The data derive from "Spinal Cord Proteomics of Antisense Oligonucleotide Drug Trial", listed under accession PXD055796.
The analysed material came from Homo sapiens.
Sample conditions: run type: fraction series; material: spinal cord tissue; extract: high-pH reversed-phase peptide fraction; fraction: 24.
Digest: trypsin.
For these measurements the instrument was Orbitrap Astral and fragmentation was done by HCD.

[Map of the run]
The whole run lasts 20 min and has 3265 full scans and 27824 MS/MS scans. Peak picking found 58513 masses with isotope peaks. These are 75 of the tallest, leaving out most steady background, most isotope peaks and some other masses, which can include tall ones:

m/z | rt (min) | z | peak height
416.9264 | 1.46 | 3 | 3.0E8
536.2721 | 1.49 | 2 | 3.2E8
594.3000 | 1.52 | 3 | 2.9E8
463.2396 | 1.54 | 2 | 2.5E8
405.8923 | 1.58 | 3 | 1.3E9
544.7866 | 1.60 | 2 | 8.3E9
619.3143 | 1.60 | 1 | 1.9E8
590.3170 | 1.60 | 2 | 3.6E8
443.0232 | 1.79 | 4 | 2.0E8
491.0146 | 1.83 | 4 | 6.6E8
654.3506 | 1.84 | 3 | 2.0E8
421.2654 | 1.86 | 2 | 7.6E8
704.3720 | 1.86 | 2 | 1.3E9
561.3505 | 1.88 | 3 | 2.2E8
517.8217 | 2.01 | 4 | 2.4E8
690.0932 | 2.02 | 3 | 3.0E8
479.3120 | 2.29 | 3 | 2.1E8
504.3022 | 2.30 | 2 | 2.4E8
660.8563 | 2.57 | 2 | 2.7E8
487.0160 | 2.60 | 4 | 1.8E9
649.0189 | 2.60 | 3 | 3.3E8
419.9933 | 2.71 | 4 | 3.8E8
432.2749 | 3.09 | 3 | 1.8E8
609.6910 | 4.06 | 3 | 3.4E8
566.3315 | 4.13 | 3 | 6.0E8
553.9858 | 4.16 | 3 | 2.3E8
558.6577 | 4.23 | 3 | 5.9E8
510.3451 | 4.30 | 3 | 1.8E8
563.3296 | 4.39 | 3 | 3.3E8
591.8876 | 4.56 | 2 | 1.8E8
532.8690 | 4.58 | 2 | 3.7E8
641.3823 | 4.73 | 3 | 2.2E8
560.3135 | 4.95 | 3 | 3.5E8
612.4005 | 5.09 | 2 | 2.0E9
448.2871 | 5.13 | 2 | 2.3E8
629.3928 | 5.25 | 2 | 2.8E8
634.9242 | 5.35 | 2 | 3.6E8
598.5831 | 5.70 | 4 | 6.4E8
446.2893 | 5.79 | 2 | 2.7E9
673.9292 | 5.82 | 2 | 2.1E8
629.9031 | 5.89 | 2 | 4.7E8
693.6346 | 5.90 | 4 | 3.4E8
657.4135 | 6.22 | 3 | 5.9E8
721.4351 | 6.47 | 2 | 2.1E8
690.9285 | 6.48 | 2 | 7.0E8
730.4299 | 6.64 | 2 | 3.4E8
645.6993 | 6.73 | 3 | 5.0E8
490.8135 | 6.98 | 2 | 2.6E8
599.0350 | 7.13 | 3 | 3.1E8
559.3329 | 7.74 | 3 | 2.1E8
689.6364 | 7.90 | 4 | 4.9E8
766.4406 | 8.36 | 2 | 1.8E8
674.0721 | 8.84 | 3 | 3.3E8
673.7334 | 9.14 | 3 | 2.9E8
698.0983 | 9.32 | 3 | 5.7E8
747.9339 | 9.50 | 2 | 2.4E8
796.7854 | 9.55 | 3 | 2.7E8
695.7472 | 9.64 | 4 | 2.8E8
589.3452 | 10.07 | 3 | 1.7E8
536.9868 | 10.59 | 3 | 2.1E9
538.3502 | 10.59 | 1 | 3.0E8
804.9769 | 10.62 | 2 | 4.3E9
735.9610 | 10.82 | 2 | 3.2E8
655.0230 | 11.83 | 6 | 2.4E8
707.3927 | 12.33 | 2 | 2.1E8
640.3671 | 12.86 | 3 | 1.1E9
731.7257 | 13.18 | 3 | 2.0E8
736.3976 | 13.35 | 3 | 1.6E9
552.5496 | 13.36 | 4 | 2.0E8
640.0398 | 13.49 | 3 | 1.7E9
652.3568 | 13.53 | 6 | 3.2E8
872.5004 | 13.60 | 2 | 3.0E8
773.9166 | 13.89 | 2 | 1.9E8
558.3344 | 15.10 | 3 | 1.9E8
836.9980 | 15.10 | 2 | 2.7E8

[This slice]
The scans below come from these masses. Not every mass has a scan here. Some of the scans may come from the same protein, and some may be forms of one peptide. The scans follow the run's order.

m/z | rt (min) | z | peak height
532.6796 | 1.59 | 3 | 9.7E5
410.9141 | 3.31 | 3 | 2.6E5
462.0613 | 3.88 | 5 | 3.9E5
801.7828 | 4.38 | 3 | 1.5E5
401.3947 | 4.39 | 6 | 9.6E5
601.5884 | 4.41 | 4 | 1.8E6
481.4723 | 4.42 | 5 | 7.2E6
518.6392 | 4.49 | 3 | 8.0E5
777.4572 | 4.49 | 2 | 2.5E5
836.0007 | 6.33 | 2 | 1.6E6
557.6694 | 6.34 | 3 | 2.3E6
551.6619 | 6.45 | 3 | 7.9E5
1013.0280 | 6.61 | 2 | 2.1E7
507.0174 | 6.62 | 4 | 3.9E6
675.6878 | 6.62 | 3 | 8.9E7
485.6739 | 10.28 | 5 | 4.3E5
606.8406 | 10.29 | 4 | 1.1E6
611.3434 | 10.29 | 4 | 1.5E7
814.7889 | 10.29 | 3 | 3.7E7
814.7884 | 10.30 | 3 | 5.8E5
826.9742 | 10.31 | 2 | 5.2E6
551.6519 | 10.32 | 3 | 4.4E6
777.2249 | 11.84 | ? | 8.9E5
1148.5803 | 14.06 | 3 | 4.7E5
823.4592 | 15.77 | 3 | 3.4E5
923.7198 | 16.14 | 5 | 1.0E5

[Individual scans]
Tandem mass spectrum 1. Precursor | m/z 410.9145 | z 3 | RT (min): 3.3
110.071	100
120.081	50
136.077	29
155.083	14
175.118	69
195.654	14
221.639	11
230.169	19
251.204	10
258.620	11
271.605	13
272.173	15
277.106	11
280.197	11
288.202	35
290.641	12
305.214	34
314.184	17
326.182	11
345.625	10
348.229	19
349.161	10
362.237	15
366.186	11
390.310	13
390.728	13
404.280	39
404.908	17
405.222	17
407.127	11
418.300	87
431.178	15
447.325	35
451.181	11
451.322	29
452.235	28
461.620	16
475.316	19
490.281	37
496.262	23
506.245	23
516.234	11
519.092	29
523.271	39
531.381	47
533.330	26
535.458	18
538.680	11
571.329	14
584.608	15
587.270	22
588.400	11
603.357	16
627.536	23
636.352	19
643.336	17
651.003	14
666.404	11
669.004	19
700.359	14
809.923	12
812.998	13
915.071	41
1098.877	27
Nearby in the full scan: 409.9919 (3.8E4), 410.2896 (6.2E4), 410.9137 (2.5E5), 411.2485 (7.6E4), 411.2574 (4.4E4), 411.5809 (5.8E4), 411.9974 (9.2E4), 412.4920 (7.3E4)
Peptide call: (+304.21)-LLLAGM(+15.99)HR
Conf.: very strong
Labelled peaks:
- 110.071: immonium H
- 418.300: b1
- 175.118: y1
- 531.381: b2
- 523.271: y5-CH4SO
- 305.214: cleaved tag
- 452.235: y4-CH4SO
- 587.270: y5
- 636.352: y6-CH4SO
- 404.908: parent-H2O 3+
- 700.359: y6
- 516.234: y4
- 258.620: y4 2+

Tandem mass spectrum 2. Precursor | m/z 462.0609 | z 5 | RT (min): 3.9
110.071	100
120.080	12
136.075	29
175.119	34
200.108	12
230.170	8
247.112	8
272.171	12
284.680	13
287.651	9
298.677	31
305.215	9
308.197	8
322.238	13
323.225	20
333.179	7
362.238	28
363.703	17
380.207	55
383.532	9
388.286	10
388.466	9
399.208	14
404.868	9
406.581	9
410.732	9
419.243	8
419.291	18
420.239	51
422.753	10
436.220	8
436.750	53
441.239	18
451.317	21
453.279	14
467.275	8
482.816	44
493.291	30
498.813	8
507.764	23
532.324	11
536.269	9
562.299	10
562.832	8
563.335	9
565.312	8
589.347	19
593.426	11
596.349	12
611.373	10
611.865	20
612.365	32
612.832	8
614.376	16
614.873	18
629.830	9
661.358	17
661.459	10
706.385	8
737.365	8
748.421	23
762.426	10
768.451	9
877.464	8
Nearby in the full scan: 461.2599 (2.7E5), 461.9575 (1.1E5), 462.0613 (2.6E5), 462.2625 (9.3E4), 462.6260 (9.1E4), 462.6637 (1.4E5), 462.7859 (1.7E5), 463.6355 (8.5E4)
Peptide call: (+304.21)-GPHYLLPPIHEVIHSHR
Conf.: very strong
Labelled peaks:
- 110.071: immonium H
- 380.207: b4 2+
- 436.750: b5 2+
- 175.119: y1
- 298.677: b3 2+
- 493.291: b6 2+
- 136.075: immonium Y
- 362.238: b1
- 748.421: y6
- 507.764: y8 2+
- 441.239: y11 3+
- 661.358: y11 2+
- 399.208: y3
- 596.349: b3
- 200.108: y3 2+
- 305.215: cleaved tag
- 536.269: y4
- 877.464: y7
- 612.832: y10 2+
- 308.197: internal LPP

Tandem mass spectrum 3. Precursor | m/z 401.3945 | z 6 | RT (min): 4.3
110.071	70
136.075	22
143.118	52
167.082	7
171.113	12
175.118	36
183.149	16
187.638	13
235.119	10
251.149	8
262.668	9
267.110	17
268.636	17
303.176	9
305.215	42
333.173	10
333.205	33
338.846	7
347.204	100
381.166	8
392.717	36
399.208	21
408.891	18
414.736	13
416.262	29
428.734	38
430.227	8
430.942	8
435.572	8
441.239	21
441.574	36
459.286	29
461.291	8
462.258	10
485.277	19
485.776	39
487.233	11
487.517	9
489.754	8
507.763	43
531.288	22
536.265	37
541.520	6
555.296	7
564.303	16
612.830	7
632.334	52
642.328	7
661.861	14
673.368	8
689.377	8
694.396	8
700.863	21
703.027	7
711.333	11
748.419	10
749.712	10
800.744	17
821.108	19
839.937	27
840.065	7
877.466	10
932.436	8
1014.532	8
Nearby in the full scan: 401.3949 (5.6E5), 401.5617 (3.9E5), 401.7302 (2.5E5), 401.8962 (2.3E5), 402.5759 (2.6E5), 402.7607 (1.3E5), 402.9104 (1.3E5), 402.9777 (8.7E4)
Relative to scan 2, this peptide measures about 97.06 Da heavier. Recurring here: that scan's y1, y3, y4, y6, y7, y8 2+, y10 2+ and y11 3+. Moved by the same mass, divided by the ion's charge: that scan's b1 to 459.286 (b2 here), b3 2+ to 347.204 (b4 2+ here), b4 2+ to 428.734 (b5 2+ here), b5 2+ to 485.277 (b6 2+ here).
Peptide call: (+304.21)-PGPHYLLPPIHEVIHSHR
Conf.: very strong
Labelled peaks:
- 347.204: b4 2+
- 110.071: immonium H
- 507.763: y8 2+
- 305.215: cleaved tag
- 428.734: b5 2+
- 536.265: y4
- 175.118: y1
- 459.286: b2
- 136.075: immonium Y
- 399.208: y3
- 441.239: y11 3+
- 485.277: b6 2+
- 408.891: y10 3+
- 268.636: y4 2+
- 267.110: internal HE
- 564.303: y9 2+
- 748.419: y6
- 877.466: y7
- 235.119: internal PH
- 673.368: internal PPIHEV
- 1014.532: y8
- 251.149: internal IH
- 430.227: y7-H2O 2+
- 612.830: y10 2+
- 555.296: y9-H2O 2+
- 338.846: y8 3+

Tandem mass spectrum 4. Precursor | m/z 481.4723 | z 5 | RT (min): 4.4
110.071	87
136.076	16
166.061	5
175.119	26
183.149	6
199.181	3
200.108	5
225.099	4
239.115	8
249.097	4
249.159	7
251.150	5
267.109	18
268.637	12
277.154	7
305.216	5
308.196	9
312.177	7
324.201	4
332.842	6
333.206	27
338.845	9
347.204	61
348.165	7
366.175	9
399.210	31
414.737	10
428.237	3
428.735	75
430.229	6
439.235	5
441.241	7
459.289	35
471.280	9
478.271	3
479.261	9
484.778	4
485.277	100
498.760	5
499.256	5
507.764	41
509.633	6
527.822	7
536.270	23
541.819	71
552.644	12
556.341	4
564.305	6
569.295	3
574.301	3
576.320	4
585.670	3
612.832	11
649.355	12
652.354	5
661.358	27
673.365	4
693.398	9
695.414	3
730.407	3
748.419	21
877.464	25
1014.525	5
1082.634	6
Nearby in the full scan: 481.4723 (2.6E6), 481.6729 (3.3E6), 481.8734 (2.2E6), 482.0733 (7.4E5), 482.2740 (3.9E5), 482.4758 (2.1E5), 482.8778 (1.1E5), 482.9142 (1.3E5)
The same neutral mass as scan 3, at another charge and at about the same time. The peaks in common include scan 3's y6, y7, y8, y8 2+, y8 3+, y9 2+, y10 2+ and y11 3+.
Peptide call: (+304.21)-PGPHYLLPPIHEVIHSHR
Conf.: very strong
Labelled peaks:
- 485.277: b6 2+
- 110.071: immonium H
- 428.735: b5 2+
- 541.819: b7 2+
- 347.204: b4 2+
- 507.764: y8 2+
- 459.289: b2
- 399.210: y3
- 661.358: y11 2+
- 175.119: y1
- 877.464: y7
- 536.270: y4
- 748.419: y6
- 267.109: internal HE
- 136.076: immonium Y
- 649.355: y5
- 552.644: b12 3+
- 268.637: y4 2+
- 612.832: y10 2+
- 338.845: y8 3+
- 366.175: internal HEV
- 479.261: internal IHEV
- 693.398: b4
- 308.196: internal LPP
- 239.115: internal HE-CO
- 441.241: y11 3+
- 249.159: internal YL-CO
- 348.165: internal HEV-H2O
- 312.177: y2
- 277.154: internal YL
- 509.633: b11 3+
- 1082.634: b7
- 564.305: y9 2+
- 430.229: y7-H2O 2+
- 251.150: internal IH
- 1014.525: y8
- 200.108: y3 2+
- 652.354: y11-H2O 2+
- 499.256: y8-NH3 2+
- 498.760: y8-H2O 2+
- 439.235: y7 2+
- 305.216: cleaved tag
- 673.365: internal PPIHEV
- 556.341: b3
- 249.097: internal HE-H2O
- 225.099: internal HS
- 730.407: y6-H2O
- 585.670: b13 3+
- 695.414: b10 2+
- 574.301: internal PPIHE

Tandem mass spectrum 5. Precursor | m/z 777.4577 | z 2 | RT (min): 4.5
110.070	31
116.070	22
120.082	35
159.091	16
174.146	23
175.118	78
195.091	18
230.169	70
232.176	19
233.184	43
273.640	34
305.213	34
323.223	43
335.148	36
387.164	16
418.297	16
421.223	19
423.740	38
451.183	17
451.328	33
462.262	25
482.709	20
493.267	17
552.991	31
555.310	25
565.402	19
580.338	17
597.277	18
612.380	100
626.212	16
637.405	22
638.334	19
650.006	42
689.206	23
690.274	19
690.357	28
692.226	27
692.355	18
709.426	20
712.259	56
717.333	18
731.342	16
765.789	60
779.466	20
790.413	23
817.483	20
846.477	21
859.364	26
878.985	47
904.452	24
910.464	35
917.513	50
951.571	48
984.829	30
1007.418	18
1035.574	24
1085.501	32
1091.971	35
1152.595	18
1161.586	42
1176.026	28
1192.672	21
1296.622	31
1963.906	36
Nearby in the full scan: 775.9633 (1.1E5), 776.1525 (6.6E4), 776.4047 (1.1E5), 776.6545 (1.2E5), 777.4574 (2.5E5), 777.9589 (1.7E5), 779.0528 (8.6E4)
Peptide call: (+304.21)-GHLYAAWK(+304.21)
Conf.: very strong
Labelled peaks:
- 612.380: b3
- 917.513: b6
- 423.740: b5 2+
- 305.213: cleaved tag
- 451.328: y1
- 110.070: immonium H
- 637.405: y2
- 846.477: b5
- 1192.672: y7
- 779.466: y4
- 159.091: immonium W

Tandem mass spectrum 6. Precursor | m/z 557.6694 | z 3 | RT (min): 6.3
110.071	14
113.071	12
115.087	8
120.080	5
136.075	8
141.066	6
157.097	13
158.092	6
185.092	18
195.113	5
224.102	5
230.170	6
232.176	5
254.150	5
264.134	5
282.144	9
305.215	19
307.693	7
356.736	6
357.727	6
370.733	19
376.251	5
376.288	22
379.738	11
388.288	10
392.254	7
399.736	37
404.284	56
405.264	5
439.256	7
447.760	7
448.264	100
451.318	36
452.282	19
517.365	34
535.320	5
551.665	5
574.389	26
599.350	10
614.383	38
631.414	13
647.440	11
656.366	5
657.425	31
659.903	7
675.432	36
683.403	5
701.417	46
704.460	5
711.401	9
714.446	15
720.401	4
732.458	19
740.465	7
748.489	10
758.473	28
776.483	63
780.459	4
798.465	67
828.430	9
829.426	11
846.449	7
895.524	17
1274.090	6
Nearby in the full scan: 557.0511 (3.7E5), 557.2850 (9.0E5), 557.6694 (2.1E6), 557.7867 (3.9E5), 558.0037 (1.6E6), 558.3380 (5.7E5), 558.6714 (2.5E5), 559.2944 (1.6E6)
Peptide call: (+304.21)-VLGTTPPSYK(+304.21)
Conf.: very strong
Labelled peaks:
- 448.264: y5 2+
- 798.465: y4
- 776.483: b5
- 404.284: b1
- 701.417: y3
- 614.383: y2
- 399.736: y4 2+
- 451.318: y1
- 675.432: b4
- 517.365: b2
- 657.425: b4-H2O
- 758.473: b5-H2O
- 574.389: b3
- 376.288: a1
- 305.215: cleaved tag
- 185.092: internal PS
- 895.524: y5
- 157.097: internal PS-CO
- 647.440: a4
- 748.489: a5
- 282.144: internal PPS
- 136.075: immonium Y
- 439.256: y5-H2O 2+
- 307.693: y2 2+
- 683.403: y3-H2O
- 195.113: internal PP
- 551.665: parent-H2O 3+
- 264.134: internal PPS-H2O
- 780.459: y4-H2O

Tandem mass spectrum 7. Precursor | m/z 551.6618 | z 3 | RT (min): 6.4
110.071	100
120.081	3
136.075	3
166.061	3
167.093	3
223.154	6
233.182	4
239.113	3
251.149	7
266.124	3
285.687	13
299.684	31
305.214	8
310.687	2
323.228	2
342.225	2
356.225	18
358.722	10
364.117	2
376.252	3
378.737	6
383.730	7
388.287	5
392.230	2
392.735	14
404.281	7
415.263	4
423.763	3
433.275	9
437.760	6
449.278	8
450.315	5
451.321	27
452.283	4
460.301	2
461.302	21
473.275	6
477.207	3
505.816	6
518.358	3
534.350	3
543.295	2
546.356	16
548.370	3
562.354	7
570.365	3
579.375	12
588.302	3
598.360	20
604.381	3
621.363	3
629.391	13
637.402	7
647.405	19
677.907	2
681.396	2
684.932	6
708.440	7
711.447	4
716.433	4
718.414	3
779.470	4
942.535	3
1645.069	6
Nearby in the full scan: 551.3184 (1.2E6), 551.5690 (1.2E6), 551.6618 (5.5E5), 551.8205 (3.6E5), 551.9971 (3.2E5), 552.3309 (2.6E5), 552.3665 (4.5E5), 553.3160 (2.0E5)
Compared with scan 5, this peptide measures about 99.06 Da heavier. Shared peaks include that scan's y1, y2 and y4. Shifted by that mass, divided by the ion's charge: that scan's b3 to 711.447 (b4 here), b5 2+ to 473.275 (b6 2+ here).
Peptide call: (+304.21)-VGHLYAAWK(+304.21)
Conf.: very strong
Labelled peaks:
- 110.071: immonium H
- 299.684: b3 2+
- 451.321: y1
- 461.302: b2
- 598.360: b3
- 356.225: b4 2+
- 305.214: cleaved tag
- 637.402: y2
- 404.281: b1
- 251.149: internal HL
- 708.440: y3
- 223.154: internal HL-CO
- 437.760: b5 2+
- 473.275: b6 2+
- 779.470: y4
- 711.447: b4
- 942.535: y5
- 570.365: a3
- 136.075: immonium Y
- 310.687: y2-NH3 2+

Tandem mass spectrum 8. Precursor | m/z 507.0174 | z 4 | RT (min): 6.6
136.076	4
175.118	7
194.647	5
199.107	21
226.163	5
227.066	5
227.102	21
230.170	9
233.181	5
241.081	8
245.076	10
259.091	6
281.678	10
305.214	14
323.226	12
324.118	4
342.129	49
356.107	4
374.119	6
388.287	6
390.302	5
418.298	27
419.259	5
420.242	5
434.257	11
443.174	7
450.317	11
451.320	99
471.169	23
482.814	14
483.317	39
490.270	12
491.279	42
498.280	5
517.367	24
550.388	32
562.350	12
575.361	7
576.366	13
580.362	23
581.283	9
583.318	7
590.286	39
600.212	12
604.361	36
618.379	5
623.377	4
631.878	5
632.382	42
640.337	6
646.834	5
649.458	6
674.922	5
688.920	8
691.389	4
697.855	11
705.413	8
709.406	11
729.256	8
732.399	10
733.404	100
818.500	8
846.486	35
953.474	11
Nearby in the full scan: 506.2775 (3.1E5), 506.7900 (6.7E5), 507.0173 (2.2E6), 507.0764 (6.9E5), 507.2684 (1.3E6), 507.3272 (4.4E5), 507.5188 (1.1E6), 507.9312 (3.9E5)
Peptide call: (+304.21)-EGLELPEDEEEK(+304.21)
Conf.: very strong
Labelled peaks:
- 733.404: b4
- 451.320: y1
- 342.129: internal PED
- 491.279: b2
- 590.286: y7 2+
- 604.361: b3
- 846.486: b5
- 471.169: internal PEDE
- 580.362: y2
- 199.107: internal PE-CO
- 227.102: internal PE
- 305.214: cleaved tag
- 576.366: a3
- 600.212: internal PEDEE
- 562.350: y2-H2O
- 953.474: y5
- 434.257: b1
- 709.406: y3
- 281.678: y2-H2O 2+
- 245.076: internal ED
- 581.283: y7-H2O 2+
- 241.081: internal EE-H2O
- 705.413: a4
- 729.256: internal PEDEEE
- 374.119: internal EDE
- 259.091: internal EE
- 646.834: y8 2+
- 227.066: internal ED-H2O
- 226.163: y1 2+
- 356.107: internal EDE-H2O
- 324.118: internal PED-H2O
- 691.389: y3-H2O

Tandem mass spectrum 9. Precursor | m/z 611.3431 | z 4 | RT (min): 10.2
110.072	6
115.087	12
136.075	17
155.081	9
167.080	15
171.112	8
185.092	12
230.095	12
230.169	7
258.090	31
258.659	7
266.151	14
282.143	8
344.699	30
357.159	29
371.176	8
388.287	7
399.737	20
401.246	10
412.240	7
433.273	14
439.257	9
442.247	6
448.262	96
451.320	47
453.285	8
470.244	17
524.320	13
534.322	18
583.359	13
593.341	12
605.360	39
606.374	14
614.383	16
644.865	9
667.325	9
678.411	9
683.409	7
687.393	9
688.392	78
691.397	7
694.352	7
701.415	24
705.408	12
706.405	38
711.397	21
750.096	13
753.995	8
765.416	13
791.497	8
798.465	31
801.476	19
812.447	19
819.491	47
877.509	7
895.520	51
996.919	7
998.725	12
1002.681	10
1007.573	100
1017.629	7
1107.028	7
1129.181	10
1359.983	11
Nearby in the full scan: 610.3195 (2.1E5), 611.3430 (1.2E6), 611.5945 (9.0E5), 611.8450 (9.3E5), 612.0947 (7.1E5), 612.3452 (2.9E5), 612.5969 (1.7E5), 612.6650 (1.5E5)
Against scan 6, this peptide measures about 771.36 Da heavier. The peaks in common include that scan's y1, y2, y3, y4, y4 2+, y5 and y5 2+.
Peptide call: (+304.21)-GATATLPC(+57.02)VLGTTPPSYK(+304.21)
Conf.: very strong
Labelled peaks:
- 448.262: y5 2+
- 688.392: b5-H2O
- 895.520: y5
- 819.491: b6
- 451.320: y1
- 605.360: b4
- 706.405: b5
- 798.465: y4
- 258.090: internal PC(+57.02)
- 357.159: internal PC(+57.02)V
- 701.415: y3
- 399.737: y4 2+
- 812.447: y12 2+
- 801.476: b6-H2O
- 534.322: b3
- 136.075: immonium Y
- 470.244: internal LPC(+57.02)V
- 614.383: y2
- 167.080: internal PS-H2O
- 433.273: b2
- 185.092: internal PS
- 230.095: internal PC(+57.02)-CO
- 439.257: y5-H2O 2+
- 678.411: a5
- 171.112: internal LG
- 282.143: internal PPS
- 371.176: internal LPC(+57.02)
- 791.497: a6
- 683.409: y3-H2O
- 877.509: y5-H2O

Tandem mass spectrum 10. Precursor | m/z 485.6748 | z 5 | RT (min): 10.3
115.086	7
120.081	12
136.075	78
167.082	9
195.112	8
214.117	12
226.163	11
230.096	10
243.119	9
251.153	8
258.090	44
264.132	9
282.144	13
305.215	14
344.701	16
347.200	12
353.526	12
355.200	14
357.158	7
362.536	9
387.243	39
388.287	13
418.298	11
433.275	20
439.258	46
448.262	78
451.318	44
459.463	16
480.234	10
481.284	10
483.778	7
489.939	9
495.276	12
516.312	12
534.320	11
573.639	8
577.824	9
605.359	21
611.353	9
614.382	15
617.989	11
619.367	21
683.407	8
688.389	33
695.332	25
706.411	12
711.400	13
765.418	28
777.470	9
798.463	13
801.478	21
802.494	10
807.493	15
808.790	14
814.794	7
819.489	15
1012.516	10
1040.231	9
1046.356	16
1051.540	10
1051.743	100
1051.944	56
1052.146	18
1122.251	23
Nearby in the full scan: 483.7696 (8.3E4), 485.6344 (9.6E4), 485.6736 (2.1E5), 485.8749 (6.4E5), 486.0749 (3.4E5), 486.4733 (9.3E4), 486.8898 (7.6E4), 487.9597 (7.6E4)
Peptide call: no confident match

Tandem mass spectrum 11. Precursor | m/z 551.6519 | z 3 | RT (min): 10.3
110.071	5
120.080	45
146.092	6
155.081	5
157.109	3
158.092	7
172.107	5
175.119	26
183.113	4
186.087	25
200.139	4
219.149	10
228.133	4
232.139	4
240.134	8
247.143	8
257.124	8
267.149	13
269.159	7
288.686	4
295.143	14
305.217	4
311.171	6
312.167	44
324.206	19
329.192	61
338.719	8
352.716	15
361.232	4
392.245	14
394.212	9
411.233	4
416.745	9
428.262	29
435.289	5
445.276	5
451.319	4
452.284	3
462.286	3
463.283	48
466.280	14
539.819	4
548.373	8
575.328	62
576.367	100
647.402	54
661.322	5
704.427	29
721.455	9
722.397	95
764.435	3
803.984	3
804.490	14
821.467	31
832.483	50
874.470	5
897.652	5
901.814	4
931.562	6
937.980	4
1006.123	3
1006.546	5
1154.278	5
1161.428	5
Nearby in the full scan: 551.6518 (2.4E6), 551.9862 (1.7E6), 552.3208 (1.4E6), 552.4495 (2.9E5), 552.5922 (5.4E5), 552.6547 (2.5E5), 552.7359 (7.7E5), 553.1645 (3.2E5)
Peptide call: (+304.21)-SALAGQVFFVPGR
Conf.: very strong
Labelled peaks:
- 576.367: b3
- 722.397: y6
- 575.328: y5
- 329.192: y3
- 647.402: b4
- 832.483: b6
- 463.283: b2
- 120.080: immonium F
- 312.167: y3-NH3
- 821.467: y7
- 704.427: b5
- 428.262: y4
- 175.119: y1
- 186.087: internal GQ
- 295.143: internal FF
- 804.490: a6
- 392.245: b1
- 267.149: internal FF-CO
- 219.149: internal VF-CO
- 394.212: internal VFF
- 247.143: internal VF
- 548.373: a3
- 257.124: internal AGQ
- 158.092: y1-NH3
- 435.289: a2
- 155.081: internal PG
- 1006.546: y9
- 445.276: b2-H2O
- 411.233: y7 2+
- 232.139: y2
- 305.217: cleaved tag
- 200.139: internal QV-CO
- 228.133: internal QV
- 157.109: y1-H2O

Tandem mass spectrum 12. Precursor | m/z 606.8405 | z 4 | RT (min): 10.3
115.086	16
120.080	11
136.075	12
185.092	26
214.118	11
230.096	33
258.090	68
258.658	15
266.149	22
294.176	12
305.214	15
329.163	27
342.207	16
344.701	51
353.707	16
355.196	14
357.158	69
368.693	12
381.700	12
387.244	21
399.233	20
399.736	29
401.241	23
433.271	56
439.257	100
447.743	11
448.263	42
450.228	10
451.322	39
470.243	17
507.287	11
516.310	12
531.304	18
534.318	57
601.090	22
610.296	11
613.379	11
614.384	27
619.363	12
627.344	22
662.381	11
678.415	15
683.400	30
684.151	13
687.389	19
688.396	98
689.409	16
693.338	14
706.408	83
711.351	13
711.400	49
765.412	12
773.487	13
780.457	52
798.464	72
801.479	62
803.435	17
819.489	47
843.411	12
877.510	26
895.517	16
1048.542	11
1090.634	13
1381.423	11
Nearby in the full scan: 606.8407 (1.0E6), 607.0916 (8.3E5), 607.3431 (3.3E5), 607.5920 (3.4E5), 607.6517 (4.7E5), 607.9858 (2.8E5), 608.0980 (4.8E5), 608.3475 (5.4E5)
Peptide call: unidentified

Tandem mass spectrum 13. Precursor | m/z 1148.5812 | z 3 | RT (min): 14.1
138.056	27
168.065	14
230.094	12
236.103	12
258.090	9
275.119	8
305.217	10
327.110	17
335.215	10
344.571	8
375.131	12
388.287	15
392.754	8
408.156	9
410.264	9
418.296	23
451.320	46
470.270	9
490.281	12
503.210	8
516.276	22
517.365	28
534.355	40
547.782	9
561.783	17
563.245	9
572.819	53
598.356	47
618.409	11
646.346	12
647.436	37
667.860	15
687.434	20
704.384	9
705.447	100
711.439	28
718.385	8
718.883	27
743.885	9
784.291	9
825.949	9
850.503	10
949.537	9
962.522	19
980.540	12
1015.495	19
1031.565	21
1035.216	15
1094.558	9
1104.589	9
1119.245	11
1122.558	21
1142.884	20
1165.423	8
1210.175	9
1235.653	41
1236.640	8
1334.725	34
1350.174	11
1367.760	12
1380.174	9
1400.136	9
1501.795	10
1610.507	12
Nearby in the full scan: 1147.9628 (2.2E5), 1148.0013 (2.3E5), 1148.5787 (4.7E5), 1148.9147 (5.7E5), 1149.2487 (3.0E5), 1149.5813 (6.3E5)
Peptide call: (+304.21)-LVTSPC(+57.02)C(+57.02)IVTSTYGWTAN(+0.98)MERIM(+15.99)K(+304.21)
Conf.: moderate
Alternatives: (+304.21)-LVTSPC(+57.02)C(+57.02)IVTSTYGWTANMERIM(+15.99)K(+304.21) as its M+1 isotope [very weak]
Labelled peaks, taking the likeliest candidate:
- 705.447: b4
- 598.356: y2
- 451.320: y1
- 1235.653: b8
- 534.355: y2-CH4SO
- 647.436: y3-CH4SO
- 1334.725: b9
- 517.365: b2
- 711.439: y3
- 418.296: b1
- 1122.558: b7
- 687.434: b4-H2O
- 962.522: b6
- 490.281: y5-NH3 2+
- 230.094: internal PC(+57.02)-CO
- 618.409: b3
- 305.217: cleaved tag
- 850.503: y4-NH3
- 258.090: internal PC(+57.02)
- 1094.558: a7

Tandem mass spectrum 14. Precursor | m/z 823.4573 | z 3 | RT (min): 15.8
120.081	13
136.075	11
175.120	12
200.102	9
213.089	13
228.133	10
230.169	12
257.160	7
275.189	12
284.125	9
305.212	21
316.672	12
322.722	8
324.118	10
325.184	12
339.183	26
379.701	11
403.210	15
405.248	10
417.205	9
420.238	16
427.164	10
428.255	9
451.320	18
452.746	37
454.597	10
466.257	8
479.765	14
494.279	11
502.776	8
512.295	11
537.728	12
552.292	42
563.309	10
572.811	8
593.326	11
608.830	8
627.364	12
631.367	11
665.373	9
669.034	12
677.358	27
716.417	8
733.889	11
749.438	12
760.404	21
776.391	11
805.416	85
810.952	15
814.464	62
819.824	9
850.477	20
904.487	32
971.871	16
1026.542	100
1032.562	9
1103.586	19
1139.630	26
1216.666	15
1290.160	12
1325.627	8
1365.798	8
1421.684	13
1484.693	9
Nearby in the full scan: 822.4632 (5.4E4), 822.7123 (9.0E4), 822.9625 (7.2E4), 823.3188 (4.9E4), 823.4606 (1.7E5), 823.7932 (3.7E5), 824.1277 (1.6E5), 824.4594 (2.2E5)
Peptide call: (+304.21)-DWAQVQALLLPDAPLVC(+57.02)VR
Conf.: very strong
Labelled peaks:
- 1026.542: y9
- 805.416: b4
- 814.464: y7
- 904.487: b5
- 677.358: b3
- 1139.630: y10
- 1103.586: b7
- 420.238: b1
- 1216.666: b8
- 175.120: y1
- 284.125: internal PDA
- 1365.798: y12
- 257.160: y2-NH3

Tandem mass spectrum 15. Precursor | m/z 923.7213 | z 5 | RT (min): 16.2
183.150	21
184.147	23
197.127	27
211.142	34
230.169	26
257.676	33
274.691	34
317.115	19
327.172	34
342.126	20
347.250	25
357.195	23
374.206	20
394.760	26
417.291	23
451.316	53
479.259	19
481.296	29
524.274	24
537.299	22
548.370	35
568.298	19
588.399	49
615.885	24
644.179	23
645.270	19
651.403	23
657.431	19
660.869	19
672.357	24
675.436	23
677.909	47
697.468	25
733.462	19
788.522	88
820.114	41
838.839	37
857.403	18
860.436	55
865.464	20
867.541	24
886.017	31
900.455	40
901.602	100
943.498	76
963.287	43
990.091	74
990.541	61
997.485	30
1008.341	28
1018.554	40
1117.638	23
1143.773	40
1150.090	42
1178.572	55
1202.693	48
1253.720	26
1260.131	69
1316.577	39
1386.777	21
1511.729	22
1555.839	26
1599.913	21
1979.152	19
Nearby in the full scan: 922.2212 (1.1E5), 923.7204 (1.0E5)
Peptide call: (+304.21)-LASVLLYSDYGIGEVPVEPLDVPLPSTIRPASPVAGSPK(+304.21) as its M+2 isotope
Conf.: weak
Labelled peaks:
- 901.602: b6
- 788.522: b5
- 990.091: y17 2+
- 451.316: y1
- 548.370: y2
- 274.691: y2 2+
- 1117.638: y9
- 675.436: b4
- 1599.913: b12
- 1979.152: y17
- 657.431: b4-H2O

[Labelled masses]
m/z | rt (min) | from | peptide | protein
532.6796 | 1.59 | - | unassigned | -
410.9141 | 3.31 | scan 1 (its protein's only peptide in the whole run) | (+304.21)-LLLAGM(+15.99)HR | MIOS (rests on one peptide)
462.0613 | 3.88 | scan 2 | (+304.21)-GPHYLLPPIHEVIHSHR | HAPLN2
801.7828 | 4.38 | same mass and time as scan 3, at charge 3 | (+304.21)-PGPHYLLPPIHEVIHSHR | HAPLN2
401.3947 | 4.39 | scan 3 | (+304.21)-PGPHYLLPPIHEVIHSHR | HAPLN2
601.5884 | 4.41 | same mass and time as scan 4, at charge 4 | (+304.21)-PGPHYLLPPIHEVIHSHR | HAPLN2
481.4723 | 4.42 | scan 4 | (+304.21)-PGPHYLLPPIHEVIHSHR | HAPLN2
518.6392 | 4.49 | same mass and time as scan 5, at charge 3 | (+304.21)-GHLYAAWK(+304.21) | HAPLN2
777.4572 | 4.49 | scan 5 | (+304.21)-GHLYAAWK(+304.21) | HAPLN2
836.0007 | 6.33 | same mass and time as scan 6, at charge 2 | (+304.21)-VLGTTPPSYK(+304.21) | HAPLN2
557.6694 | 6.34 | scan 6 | (+304.21)-VLGTTPPSYK(+304.21) | HAPLN2
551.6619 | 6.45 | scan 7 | (+304.21)-VGHLYAAWK(+304.21) | HAPLN2
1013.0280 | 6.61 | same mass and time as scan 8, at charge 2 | (+304.21)-EGLELPEDEEEK(+304.21) | HSP90AA1 (or a close relative)
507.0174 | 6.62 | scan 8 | (+304.21)-EGLELPEDEEEK(+304.21) | HSP90AA1 (or a close relative)
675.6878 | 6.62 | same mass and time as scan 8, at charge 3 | (+304.21)-EGLELPEDEEEK(+304.21) | HSP90AA1 (or a close relative)
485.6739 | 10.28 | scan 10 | unassigned | -
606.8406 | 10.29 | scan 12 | unassigned | -
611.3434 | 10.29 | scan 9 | (+304.21)-GATATLPC(+57.02)VLGTTPPSYK(+304.21) | HAPLN2
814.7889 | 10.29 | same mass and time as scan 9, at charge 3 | (+304.21)-GATATLPC(+57.02)VLGTTPPSYK(+304.21) | HAPLN2
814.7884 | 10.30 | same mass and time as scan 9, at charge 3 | (+304.21)-GATATLPC(+57.02)VLGTTPPSYK(+304.21) | HAPLN2
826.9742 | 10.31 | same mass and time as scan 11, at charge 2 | (+304.21)-SALAGQVFFVPGR | HAPLN2
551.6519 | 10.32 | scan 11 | (+304.21)-SALAGQVFFVPGR | HAPLN2
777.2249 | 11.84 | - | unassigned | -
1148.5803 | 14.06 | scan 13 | (+304.21)-LVTSPC(+57.02)C(+57.02)IVTSTYGWTAN(+0.98)MERIM(+15.99)K(+304.21) (uncertain) | HSP90AA1
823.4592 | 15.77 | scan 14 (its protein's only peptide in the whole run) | (+304.21)-DWAQVQALLLPDAPLVC(+57.02)VR | IRGQ (rests on one peptide)
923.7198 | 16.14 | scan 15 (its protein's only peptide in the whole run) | (+304.21)-LASVLLYSDYGIGEVPVEPLDVPLPSTIRPASPVAGSPK(+304.21) as its M+2 isotope (uncertain) | COASY, if the peptide is right (rests on one peptide)

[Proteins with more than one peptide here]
- Scans 2, 3, 4, 5, 6, 7, 9 and 11: 7 peptides of Hyaluronan and proteoglycan link protein 2 (HAPLN2, Q9GZV7). These scans cover residues 32-67, 243-255 and 275-283 of its 340 residues.
- Scans 8 and 13: 2 peptides of Heat shock protein HSP 90-alpha (HSP90AA1, P07900). These scans cover residues 547-558 and 592-615 of its 732 residues. 1 of the peptides could also come from a close relative.